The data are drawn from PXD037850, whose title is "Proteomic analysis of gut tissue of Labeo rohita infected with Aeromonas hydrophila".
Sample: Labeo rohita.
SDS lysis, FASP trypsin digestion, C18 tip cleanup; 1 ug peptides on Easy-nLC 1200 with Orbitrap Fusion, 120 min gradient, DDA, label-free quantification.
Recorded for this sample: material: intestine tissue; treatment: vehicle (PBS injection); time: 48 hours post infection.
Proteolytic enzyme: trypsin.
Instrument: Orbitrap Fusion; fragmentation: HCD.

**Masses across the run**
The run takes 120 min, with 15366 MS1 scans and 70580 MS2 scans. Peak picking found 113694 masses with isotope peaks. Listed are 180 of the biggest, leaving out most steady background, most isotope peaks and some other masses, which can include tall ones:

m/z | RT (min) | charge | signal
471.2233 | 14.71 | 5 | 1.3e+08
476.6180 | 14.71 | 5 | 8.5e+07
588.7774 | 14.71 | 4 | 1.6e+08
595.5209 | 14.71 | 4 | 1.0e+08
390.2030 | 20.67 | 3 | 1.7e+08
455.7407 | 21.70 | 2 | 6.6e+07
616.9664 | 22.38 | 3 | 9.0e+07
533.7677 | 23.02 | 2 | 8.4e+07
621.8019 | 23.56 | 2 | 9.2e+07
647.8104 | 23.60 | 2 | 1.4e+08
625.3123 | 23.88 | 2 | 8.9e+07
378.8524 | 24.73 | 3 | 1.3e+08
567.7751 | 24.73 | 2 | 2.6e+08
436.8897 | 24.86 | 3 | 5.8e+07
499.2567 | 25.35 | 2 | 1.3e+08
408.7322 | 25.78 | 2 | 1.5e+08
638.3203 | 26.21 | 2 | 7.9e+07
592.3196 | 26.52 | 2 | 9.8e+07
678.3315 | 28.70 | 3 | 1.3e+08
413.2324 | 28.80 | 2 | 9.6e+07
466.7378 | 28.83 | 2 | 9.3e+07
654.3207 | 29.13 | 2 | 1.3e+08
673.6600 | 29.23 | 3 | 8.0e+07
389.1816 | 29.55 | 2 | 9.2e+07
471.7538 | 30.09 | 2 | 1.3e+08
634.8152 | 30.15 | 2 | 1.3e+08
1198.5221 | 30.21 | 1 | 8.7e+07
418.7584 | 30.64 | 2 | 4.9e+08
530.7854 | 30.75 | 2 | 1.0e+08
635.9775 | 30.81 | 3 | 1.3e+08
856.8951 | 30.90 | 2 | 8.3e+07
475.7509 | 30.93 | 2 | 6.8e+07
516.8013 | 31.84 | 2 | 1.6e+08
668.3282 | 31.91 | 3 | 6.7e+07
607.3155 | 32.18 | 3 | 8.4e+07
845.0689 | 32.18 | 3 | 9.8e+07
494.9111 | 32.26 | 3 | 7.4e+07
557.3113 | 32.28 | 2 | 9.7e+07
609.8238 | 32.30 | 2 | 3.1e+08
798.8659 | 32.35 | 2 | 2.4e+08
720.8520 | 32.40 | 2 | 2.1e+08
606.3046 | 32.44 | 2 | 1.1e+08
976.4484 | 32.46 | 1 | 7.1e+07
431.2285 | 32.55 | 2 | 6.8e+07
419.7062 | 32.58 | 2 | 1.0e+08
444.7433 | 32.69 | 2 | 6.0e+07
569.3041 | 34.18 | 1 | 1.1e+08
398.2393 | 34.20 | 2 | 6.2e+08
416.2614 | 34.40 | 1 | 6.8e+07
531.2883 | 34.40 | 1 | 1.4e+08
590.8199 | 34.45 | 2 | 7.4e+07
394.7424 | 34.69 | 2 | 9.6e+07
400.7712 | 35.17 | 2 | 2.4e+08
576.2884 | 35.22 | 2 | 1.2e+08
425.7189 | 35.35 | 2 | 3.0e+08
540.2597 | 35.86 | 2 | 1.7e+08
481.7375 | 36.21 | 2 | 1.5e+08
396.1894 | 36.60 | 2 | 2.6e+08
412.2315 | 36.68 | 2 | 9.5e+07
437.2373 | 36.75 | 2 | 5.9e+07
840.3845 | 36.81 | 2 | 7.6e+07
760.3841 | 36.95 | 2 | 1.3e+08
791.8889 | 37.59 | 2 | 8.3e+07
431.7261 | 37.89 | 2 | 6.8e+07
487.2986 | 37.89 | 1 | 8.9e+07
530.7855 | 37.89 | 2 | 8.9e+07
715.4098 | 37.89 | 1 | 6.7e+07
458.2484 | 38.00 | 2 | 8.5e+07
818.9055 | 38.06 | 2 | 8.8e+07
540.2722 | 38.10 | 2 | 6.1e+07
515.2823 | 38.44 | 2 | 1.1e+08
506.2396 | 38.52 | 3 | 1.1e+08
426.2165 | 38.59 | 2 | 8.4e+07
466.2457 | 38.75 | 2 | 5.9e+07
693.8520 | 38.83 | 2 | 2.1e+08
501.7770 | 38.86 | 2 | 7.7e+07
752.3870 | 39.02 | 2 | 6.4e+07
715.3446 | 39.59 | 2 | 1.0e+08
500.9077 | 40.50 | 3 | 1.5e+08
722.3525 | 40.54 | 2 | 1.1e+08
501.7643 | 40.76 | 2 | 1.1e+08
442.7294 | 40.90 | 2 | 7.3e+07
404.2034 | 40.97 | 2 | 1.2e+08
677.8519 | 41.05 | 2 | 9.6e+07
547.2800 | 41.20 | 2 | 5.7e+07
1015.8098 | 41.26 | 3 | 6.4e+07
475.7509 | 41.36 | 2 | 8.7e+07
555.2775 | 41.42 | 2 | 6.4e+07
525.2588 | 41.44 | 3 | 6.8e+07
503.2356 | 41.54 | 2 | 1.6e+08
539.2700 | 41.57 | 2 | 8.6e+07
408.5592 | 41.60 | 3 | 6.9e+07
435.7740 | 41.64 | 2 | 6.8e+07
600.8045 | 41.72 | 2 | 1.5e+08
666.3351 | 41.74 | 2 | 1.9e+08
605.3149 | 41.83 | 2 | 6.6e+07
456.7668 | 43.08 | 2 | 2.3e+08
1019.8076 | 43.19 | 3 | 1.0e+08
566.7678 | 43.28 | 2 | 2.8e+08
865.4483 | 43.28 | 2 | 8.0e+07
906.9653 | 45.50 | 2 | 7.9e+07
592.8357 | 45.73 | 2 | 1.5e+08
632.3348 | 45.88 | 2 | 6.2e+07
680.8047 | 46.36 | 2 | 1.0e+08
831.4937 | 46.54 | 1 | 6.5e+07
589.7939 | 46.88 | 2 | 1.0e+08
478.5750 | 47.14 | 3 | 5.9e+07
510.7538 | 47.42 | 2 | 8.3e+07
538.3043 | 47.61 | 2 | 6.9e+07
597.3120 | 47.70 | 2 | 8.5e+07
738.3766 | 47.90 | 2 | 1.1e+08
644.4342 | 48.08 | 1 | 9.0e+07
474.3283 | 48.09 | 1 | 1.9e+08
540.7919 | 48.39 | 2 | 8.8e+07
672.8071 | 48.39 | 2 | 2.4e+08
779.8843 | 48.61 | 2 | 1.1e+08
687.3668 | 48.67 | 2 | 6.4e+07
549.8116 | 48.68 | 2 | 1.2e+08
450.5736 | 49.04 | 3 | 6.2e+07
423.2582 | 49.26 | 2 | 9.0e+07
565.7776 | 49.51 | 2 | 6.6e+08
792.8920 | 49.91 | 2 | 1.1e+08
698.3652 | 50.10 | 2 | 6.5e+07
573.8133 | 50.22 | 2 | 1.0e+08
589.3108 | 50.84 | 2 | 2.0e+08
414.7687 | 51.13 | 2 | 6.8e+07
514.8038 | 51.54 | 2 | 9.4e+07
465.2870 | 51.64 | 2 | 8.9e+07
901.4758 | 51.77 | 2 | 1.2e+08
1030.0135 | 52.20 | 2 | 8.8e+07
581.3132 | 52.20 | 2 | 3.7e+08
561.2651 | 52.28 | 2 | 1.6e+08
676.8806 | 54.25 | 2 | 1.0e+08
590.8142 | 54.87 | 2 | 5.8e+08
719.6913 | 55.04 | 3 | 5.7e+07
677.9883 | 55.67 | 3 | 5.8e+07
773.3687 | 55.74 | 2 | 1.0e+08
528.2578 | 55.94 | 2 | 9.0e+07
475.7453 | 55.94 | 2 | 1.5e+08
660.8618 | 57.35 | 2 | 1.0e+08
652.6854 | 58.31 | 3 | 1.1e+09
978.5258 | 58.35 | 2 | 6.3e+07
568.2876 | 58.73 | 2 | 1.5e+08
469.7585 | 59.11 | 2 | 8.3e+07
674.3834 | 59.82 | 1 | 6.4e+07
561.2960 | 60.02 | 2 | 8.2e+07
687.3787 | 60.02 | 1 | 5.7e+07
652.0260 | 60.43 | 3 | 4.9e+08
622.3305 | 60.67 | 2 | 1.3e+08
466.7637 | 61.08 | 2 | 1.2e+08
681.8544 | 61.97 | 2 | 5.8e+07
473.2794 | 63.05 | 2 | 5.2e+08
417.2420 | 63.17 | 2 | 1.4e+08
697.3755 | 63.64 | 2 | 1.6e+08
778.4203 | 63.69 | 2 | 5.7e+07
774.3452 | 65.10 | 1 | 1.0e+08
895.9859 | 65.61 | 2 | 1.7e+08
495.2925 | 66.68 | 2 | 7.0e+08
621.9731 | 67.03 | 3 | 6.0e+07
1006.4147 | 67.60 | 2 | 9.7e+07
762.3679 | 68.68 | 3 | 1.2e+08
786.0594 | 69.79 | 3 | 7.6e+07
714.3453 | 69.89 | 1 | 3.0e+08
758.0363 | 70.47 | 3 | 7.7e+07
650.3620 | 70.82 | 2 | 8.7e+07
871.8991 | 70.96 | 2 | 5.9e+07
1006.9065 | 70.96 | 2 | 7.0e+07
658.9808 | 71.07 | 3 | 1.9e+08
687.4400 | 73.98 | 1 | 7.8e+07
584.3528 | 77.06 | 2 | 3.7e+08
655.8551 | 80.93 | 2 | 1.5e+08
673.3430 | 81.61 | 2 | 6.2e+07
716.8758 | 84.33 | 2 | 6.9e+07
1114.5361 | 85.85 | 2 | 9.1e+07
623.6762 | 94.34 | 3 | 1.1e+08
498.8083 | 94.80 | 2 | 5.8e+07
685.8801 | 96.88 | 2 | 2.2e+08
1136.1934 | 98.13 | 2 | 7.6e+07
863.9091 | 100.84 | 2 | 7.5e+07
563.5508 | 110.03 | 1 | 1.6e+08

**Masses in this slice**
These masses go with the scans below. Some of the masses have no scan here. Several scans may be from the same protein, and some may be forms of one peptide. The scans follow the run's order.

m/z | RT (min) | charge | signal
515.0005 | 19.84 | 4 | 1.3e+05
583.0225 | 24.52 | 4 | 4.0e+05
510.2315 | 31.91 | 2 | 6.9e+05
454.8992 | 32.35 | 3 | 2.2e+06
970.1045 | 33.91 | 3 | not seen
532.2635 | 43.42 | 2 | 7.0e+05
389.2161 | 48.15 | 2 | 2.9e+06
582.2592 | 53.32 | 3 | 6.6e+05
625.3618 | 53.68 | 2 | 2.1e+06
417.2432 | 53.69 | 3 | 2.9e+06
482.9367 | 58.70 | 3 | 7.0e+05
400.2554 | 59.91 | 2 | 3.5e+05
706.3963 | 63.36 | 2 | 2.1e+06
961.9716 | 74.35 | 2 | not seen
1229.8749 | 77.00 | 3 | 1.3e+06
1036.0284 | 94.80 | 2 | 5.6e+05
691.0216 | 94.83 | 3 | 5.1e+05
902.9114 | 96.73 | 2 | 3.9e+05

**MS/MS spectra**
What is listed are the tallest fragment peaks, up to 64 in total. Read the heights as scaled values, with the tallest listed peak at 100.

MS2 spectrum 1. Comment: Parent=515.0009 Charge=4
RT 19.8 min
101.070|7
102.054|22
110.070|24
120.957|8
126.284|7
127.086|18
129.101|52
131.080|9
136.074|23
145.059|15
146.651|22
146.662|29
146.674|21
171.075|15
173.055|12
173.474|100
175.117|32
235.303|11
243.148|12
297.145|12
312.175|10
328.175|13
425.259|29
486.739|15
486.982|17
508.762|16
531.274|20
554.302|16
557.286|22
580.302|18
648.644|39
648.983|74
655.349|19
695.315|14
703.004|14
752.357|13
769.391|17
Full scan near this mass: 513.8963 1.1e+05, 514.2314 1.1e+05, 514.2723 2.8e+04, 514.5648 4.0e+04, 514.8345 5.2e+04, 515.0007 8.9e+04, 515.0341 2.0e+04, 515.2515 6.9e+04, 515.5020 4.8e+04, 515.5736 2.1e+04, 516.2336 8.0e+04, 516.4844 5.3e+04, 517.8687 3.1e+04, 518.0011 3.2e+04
Call: KYEAAHQSASNTNTELHR
P(correct): 90%
Runners-up: none
Annotated peaks: y1+ (175.117), y3+ (425.259), imm(H) (110.070), imm(Y) (136.074), imm(E) (102.054), y5+ (655.349), y6+ (769.391), y4+ (554.302), y6-NH3+ (752.357), y5++ (328.175), y2+ (312.175), imm(Q) (101.070)

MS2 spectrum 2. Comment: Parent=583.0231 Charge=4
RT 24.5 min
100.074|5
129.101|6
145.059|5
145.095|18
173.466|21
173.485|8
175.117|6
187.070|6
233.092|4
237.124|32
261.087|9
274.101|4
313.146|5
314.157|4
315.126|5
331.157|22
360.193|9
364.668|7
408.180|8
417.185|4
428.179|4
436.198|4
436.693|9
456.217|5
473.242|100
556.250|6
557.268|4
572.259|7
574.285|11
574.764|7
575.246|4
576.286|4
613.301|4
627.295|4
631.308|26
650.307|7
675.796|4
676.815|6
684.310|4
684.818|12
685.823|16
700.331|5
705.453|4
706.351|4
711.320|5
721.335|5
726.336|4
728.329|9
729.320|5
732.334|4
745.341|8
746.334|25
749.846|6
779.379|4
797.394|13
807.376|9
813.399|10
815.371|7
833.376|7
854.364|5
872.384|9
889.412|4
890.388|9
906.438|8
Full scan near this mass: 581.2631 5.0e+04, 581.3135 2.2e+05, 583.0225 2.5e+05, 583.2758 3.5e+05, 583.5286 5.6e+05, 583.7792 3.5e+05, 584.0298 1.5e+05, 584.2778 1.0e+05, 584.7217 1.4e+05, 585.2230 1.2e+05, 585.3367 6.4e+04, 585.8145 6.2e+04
Call: no peptide assigned

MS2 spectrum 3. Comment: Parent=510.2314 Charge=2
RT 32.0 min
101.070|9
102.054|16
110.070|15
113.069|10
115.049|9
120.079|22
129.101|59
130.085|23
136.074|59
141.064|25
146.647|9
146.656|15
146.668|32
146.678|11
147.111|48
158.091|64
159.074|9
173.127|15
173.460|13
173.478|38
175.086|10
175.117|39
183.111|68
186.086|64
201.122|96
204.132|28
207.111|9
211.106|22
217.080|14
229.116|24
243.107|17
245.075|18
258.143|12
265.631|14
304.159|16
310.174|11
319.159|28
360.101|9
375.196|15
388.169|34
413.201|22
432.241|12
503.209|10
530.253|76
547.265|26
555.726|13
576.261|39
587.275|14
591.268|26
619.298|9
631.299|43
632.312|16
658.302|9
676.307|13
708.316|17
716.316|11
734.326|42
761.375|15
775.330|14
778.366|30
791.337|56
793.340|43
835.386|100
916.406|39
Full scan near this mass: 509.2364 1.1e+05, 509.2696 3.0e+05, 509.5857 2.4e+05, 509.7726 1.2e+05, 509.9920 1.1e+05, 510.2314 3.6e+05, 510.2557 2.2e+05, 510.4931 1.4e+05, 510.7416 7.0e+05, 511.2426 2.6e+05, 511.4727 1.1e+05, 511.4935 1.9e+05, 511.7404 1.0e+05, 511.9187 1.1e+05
Call: EVDEDLDGK
P(correct): 99%
Runners-up: none
Annotated peaks: a2+ (201.122), y1-H2O+ (129.101), y7+ (791.337), y1+ (147.111), y2+ (204.132), y3+ (319.159), y5+ (547.265), b2+ (229.116), y1-NH3+ (130.085), b2-H2O+ (211.106), a1+ (102.054), y6+ (676.307), y4+ (432.241), int. DED (360.101), y6-H2O+ (658.302)
Further peaks fit a co-eluting peptide: NAGFTPEER [z=2] - y1+ (175.117), b2+ (186.086), b3+ (243.107), y2+ (304.159), y4+ (530.253), y5+ (631.299), y6+ (778.366), y7+ (835.386)

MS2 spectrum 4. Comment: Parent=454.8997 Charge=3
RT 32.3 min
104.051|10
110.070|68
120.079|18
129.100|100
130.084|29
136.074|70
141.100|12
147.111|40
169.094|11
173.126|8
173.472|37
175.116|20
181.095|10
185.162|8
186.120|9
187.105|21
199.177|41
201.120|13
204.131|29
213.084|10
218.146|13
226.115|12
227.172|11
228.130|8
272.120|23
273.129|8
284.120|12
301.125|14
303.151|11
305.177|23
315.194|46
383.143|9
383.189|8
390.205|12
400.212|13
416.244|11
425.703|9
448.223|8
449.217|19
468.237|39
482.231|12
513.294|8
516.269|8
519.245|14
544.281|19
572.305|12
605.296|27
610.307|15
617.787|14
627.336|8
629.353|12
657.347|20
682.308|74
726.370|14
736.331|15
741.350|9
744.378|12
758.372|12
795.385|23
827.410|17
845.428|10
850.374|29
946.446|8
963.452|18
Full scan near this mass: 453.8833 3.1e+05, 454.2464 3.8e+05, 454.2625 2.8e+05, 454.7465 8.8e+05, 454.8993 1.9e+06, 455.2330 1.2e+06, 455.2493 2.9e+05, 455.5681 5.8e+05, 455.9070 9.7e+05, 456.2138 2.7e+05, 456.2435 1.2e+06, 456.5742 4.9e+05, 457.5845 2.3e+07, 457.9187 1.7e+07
Call: KGDVLNMHYTGK
P(correct): 99%
Runners-up: none
Annotated peaks: y1-H2O+ (129.100), imm(Y) (136.074), imm(H) (110.070), y1+ (147.111), y4+ (468.237), y1-NH3+ (130.084), y7+ (850.374), y2+ (204.131), y5+ (605.296), int. GDV (272.120), y3+ (305.177), y2-NH3+ (187.105), precursor-NH3+++ (449.217), y8+ (963.452), b6-NH3+ (610.307), y6+ (736.331), int. HY (301.125), y11++ (617.787), b4+ (400.212), y8++ (482.231), b7+ (758.372), b3-NH3+ (284.120), y5++ (303.151), b2-NH3+ (169.094), imm(M) (104.051), b2+ (186.120), b7-NH3+ (741.350), int. NMH (383.143), b4-NH3+ (383.189), int. HY-CO (273.129), b5+ (513.294), b6+ (627.336), b8++ (448.223), int. LN (228.130)

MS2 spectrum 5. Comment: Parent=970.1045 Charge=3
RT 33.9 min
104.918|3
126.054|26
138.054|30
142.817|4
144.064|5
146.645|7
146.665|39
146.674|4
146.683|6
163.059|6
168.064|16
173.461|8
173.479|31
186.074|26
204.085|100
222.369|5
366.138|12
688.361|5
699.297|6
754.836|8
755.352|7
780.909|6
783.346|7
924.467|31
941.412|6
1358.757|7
Call: unidentified

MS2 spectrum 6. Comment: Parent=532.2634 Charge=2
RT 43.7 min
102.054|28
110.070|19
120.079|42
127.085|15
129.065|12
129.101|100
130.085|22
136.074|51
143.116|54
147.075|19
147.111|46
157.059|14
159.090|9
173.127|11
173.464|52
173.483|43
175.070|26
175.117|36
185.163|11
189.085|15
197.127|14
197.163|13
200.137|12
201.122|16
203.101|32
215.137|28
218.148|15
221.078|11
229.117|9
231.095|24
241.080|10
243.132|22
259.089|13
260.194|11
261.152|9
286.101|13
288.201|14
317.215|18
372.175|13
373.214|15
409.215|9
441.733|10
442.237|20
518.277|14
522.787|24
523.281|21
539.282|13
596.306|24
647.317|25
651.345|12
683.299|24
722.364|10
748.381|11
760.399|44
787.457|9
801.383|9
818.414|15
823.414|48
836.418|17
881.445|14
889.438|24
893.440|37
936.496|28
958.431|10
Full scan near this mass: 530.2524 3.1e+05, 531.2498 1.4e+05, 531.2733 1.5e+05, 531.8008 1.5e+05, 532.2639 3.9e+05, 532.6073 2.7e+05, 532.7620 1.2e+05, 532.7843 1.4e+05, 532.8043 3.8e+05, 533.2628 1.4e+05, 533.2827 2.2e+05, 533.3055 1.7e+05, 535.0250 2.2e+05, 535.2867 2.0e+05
Call: no peptide assigned

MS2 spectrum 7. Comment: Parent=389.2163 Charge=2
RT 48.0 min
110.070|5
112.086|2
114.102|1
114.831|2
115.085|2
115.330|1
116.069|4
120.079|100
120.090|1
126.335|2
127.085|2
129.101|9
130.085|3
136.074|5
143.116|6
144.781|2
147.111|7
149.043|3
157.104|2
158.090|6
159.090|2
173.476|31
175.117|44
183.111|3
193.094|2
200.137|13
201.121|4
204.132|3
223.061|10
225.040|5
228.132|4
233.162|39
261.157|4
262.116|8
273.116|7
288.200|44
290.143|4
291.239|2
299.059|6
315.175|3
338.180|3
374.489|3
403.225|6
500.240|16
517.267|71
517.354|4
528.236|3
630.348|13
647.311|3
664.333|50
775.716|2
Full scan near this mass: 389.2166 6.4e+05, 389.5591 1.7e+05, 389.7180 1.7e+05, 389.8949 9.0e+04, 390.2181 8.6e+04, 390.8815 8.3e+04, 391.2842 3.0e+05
Call: LFQGANK
P(correct): 65%
Runners-up: FLGQQGK (confidence 15%)
Annotated peaks for the leading candidate: imm(F) (120.079), b5+ (517.267), y6+ (664.333), a2+ (233.162), y5-NH3+ (500.240), y1-H2O+ (129.101), y1+ (147.111), b2+ (261.157), y6-NH3+ (647.311), y1-NH3+ (130.085)

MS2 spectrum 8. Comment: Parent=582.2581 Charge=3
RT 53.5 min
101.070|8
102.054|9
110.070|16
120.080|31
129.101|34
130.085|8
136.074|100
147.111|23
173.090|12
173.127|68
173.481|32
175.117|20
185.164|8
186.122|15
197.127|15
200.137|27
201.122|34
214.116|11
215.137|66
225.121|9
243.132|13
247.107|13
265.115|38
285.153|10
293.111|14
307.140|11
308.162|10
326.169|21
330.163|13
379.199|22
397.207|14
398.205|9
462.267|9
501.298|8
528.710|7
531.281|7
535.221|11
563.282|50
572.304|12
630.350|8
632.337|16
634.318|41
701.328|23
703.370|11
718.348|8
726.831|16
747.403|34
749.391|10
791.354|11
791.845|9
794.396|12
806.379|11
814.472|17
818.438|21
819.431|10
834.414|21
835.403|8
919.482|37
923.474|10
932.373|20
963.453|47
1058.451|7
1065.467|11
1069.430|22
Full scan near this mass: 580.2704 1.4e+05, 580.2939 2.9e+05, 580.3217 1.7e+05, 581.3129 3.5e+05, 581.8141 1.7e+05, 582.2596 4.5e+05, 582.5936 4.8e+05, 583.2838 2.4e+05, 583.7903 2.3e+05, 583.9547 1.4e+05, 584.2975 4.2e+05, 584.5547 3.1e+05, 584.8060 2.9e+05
Call: YENVAVHGYEEFC(+57.02)K
P(correct): 90%
Runners-up: none
Annotated peaks: imm(Y) (136.074), a2+ (265.115), y1-H2O+ (129.101), imm(F) (120.080), y1+ (147.111), y8+ (1069.430), y7+ (932.373), imm(H) (110.070), y12++ (726.831), b2+ (293.111), y13++ (791.354), y8++ (535.221), y2+ (307.140), int. NVA (285.153), imm(E) (102.054), y1-NH3+ (130.085)
Further peaks fit a co-eluting peptide: EITALAPSTMK [z=2] - b2+ (243.132), y3+ (379.199), y5+ (563.282), y6+ (634.318), y7+ (747.403), y8+ (818.438), y9+ (919.482)

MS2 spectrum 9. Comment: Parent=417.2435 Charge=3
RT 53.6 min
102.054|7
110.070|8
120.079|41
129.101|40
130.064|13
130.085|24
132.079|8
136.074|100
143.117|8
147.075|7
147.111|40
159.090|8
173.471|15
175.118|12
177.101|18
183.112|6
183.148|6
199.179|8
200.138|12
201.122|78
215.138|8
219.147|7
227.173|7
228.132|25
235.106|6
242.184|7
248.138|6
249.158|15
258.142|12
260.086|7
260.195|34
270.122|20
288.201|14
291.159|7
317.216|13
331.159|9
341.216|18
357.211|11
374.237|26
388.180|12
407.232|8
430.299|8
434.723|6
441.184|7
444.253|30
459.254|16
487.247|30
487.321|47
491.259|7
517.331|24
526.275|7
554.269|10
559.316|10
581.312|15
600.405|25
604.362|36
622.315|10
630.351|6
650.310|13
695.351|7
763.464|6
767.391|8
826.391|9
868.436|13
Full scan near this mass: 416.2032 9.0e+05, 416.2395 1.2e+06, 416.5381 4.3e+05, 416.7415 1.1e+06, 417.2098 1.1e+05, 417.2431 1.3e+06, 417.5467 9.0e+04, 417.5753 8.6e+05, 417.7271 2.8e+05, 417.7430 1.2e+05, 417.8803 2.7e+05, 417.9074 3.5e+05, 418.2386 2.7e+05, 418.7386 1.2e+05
Call: DSGVKLLYGGLK
P(correct): 98%
Runners-up: none
Annotated peaks: imm(Y) (136.074), y1-H2O+ (129.101), y1+ (147.111), y2+ (260.195), b5+ (487.247), y4+ (374.237), int. GGL (228.132), y1-NH3+ (130.085), a5+ (459.254), y3+ (317.216), b7++ (357.211), b3+ (260.086), y2-H2O+ (242.184), y7+ (763.464)
Further peaks fit a co-eluting peptide: VGIITWHPTAR [z=3] - y1+ (175.118), y4+ (444.253), y5+ (581.312), y6+ (767.391), y7+ (868.436)

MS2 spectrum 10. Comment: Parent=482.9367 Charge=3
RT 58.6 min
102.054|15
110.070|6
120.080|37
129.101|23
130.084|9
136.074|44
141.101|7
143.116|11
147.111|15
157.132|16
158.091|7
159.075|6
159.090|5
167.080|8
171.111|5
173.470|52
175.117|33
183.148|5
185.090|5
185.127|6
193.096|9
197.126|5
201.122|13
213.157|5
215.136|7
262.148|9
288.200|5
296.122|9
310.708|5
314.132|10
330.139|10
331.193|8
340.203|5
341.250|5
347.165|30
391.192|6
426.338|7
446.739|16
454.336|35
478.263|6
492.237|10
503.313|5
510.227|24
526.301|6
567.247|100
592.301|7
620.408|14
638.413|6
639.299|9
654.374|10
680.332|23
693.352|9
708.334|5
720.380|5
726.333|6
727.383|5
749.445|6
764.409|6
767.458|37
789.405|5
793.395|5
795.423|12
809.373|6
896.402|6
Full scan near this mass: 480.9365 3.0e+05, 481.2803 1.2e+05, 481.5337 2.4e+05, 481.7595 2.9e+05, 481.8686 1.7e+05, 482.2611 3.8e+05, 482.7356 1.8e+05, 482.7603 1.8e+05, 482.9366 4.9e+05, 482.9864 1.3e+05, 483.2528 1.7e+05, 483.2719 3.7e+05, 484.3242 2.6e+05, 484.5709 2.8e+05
Call: KLVIPSELGYGDR
P(correct): 99%
Runners-up: none
Annotated peaks: y5+ (567.247), imm(Y) (136.074), b7+ (767.458), b4+ (454.336), y1+ (175.117), y3+ (347.165), y4+ (510.227), y6+ (680.332), imm(E) (102.054), b6-H2O+ (620.408), int. LG-CO (143.116), int. PSE (314.132), y3-NH3+ (330.139), int. PSE-H2O (296.122), int. PS-H2O (167.080), y1-NH3+ (158.091), a4+ (426.338), b7-H2O+ (749.445), int. LGYG (391.192), y7+ (809.373), y8+ (896.402), b6+ (638.413), int. PS (185.090), b3+ (341.250), int. LG (171.111), b6-H2O++ (310.708), int. LV (213.157)

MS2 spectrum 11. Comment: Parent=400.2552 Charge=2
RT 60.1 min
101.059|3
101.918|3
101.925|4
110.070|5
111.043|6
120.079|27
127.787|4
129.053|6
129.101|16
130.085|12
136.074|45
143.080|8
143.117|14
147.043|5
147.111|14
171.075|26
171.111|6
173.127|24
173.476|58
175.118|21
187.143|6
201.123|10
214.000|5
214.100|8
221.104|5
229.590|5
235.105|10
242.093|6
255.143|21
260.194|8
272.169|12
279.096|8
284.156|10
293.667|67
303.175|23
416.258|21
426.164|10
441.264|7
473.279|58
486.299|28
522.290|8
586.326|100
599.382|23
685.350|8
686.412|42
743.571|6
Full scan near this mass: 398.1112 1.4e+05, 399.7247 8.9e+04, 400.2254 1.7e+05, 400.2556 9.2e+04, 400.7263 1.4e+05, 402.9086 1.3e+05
Call: LSLTLPR
P(correct): 98%
Runners-up: none
Annotated peaks: y6+ (686.412), y4+ (486.299), a2+ (173.127), y5+ (599.382), y2-NH3+ (255.143), y1+ (175.118), y2+ (272.169), b2+ (201.123)

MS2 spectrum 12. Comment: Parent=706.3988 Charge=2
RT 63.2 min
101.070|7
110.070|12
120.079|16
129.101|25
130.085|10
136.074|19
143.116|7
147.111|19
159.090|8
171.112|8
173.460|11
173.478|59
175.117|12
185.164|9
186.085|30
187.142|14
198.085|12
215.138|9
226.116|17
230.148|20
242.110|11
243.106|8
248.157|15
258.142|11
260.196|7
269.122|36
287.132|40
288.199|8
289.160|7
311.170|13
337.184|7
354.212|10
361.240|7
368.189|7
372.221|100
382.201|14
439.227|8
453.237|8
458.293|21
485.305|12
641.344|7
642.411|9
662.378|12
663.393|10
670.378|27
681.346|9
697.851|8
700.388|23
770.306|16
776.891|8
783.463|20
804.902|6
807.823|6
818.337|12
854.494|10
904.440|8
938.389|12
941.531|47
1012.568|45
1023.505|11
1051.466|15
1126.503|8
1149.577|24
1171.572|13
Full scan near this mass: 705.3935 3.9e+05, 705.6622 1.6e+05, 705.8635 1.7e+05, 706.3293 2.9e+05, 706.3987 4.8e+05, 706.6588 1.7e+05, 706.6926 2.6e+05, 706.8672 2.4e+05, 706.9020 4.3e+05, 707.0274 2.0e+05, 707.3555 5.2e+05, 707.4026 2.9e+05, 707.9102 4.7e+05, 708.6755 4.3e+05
Call: ANTIASALGQIPQK
P(correct): 99%
Runners-up: none
Annotated peaks: y3+ (372.221), y9+ (941.531), y10+ (1012.568), b3+ (287.132), b3-H2O+ (269.122), b2+ (186.085), y6+ (670.378), y1-H2O+ (129.101), y7+ (783.463), y1+ (147.111), int. PQ (226.116), int. TI-CO (187.142), b4-H2O+ (382.201), y4+ (485.305), y2-NH3+ (258.142), y3-H2O+ (354.212), y1-NH3+ (130.085), y8+ (854.494), int. TI (215.138), b5-H2O+ (453.237), int. LG (171.112), imm(Q) (101.070), int. LG-CO (143.116)

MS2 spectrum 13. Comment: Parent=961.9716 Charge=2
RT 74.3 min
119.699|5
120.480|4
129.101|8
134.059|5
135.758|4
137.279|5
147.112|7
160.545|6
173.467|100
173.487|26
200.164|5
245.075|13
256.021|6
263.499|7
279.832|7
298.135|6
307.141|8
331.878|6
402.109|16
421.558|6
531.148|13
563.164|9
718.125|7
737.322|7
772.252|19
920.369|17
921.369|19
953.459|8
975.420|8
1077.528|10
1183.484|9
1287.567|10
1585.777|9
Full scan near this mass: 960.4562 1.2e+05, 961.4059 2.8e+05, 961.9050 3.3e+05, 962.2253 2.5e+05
Call: unknown

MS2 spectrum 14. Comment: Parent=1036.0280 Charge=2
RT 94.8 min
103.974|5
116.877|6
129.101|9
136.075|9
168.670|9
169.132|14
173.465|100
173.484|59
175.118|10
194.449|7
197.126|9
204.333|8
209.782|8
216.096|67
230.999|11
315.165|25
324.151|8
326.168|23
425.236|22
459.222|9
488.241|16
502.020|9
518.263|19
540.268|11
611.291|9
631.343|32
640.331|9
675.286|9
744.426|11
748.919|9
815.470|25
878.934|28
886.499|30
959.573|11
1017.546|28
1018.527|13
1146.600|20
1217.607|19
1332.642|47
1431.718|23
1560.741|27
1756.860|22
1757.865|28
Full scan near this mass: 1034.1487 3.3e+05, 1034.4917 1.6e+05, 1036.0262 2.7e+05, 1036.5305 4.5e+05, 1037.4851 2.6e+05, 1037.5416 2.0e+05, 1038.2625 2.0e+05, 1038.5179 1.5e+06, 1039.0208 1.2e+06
Call: TNVPVEVDAEMAAILQNTR
P(correct): 99%
Runners-up: none
Annotated peaks: b2+ (216.096), y12+ (1332.642), y5+ (631.343), y8+ (886.499), y16+ isotope (1757.865), y16++ (878.934), y9+ (1017.546), y14+ (1560.741), y7+ (815.470), b3+ (315.165), y13+ (1431.718), int. PVE (326.168), int. VPVE (425.236), y16+ (1756.860), y10+ (1146.600), y4+ (518.263), y11+ (1217.607), int. VP-CO (169.132), y6+ (744.426), y1+ (175.118), int. VP (197.126), b6+ (640.331)

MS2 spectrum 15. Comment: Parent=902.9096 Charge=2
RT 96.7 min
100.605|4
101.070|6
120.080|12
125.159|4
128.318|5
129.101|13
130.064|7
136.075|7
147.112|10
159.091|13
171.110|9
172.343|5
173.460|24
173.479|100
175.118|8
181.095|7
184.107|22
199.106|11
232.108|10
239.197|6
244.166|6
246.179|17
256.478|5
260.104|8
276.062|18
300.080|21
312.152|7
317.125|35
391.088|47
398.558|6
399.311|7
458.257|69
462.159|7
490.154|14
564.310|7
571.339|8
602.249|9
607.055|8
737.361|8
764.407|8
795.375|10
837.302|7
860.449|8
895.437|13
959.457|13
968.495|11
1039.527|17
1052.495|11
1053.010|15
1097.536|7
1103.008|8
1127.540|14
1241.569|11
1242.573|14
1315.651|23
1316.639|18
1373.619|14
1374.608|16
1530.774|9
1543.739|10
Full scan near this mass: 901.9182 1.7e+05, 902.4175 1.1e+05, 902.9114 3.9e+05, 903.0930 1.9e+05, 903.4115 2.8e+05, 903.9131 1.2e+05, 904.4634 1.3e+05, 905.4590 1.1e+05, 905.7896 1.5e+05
Call: DC(+57.02)DVFEAYSFIPDVK
P(correct): 99%
Runners-up: none
Annotated peaks: y4+ (458.257), b3+ (391.088), y11+ (1315.651), b2+ (276.062), y9+ (1039.527), y2+ (246.179), b4+ (490.154), y1-H2O+ (129.101), imm(F) (120.080), y8+ (968.495), y1+ (147.112), y5+ (571.339), int. PDV (312.152), b7+ (837.302), a4+ (462.159), imm(Y) (136.075)

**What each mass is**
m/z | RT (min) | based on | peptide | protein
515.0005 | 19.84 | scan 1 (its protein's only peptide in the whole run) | KYEAAHQSASNTNTELHR | Tyrosine-protein phosphatase non-receptor type 23 (A0ABQ8LQL0) (rests on one peptide)
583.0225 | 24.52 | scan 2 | unassigned | -
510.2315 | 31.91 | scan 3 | EVDEDLDGK | EF-hand domain-containing D2 (A0A498LP25)
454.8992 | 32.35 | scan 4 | KGDVLNMHYTGK | peptidylprolyl isomerase (A0A498N4H0)
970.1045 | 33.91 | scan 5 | unassigned | -
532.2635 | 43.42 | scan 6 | unassigned | -
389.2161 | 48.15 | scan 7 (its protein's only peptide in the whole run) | LFQGANK (uncertain) | GRB10-interacting GYF protein 2 (A0ABQ8MYI0), if the peptide is right (rests on one peptide)
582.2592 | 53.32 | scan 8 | YENVAVHGYEEFC(+57.02)K | Thioredoxin domain-containing protein 17 (A0A498LEU3)
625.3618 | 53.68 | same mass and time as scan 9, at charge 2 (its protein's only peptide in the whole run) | DSGVKLLYGGLK | NLR family CARD domain-containing protein 3 (A0ABQ8L6Z1) (rests on one peptide)
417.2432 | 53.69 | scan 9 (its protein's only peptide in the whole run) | DSGVKLLYGGLK | NLR family CARD domain-containing protein 3 (A0ABQ8L6Z1) (rests on one peptide)
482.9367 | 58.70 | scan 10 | KLVIPSELGYGDR | peptidylprolyl isomerase (A0A498N4H0)
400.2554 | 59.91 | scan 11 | LSLTLPR | UMP-CMP kinase 2, mitochondrial (A0ABQ8LV47)
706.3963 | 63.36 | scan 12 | ANTIASALGQIPQK | glucuronosyltransferase (A0A498LKD9)
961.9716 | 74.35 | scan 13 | unassigned | -
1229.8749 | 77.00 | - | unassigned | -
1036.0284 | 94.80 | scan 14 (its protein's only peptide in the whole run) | TNVPVEVDAEMAAILQNTR | Nuclear receptor-interacting protein 1 (A0ABQ8M0A7) (rests on one peptide)
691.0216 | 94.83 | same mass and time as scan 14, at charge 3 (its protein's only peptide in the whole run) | TNVPVEVDAEMAAILQNTR | Nuclear receptor-interacting protein 1 (A0ABQ8M0A7) (rests on one peptide)
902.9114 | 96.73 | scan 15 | DC(+57.02)DVFEAYSFIPDVK | UMP-CMP kinase 2, mitochondrial (A0ABQ8LV47)

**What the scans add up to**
- Scans 4 and 10: 2 peptides of peptidylprolyl isomerase (ROHU_020556, A0A498N4H0). These scans cover residues 44-55 and 99-111 of its 138 residues.
- Scans 11 and 15: 2 peptides of UMP-CMP kinase 2, mitochondrial (H4Q32_011236, A0ABQ8LV47). These scans cover residues 72-93 of its 450 residues.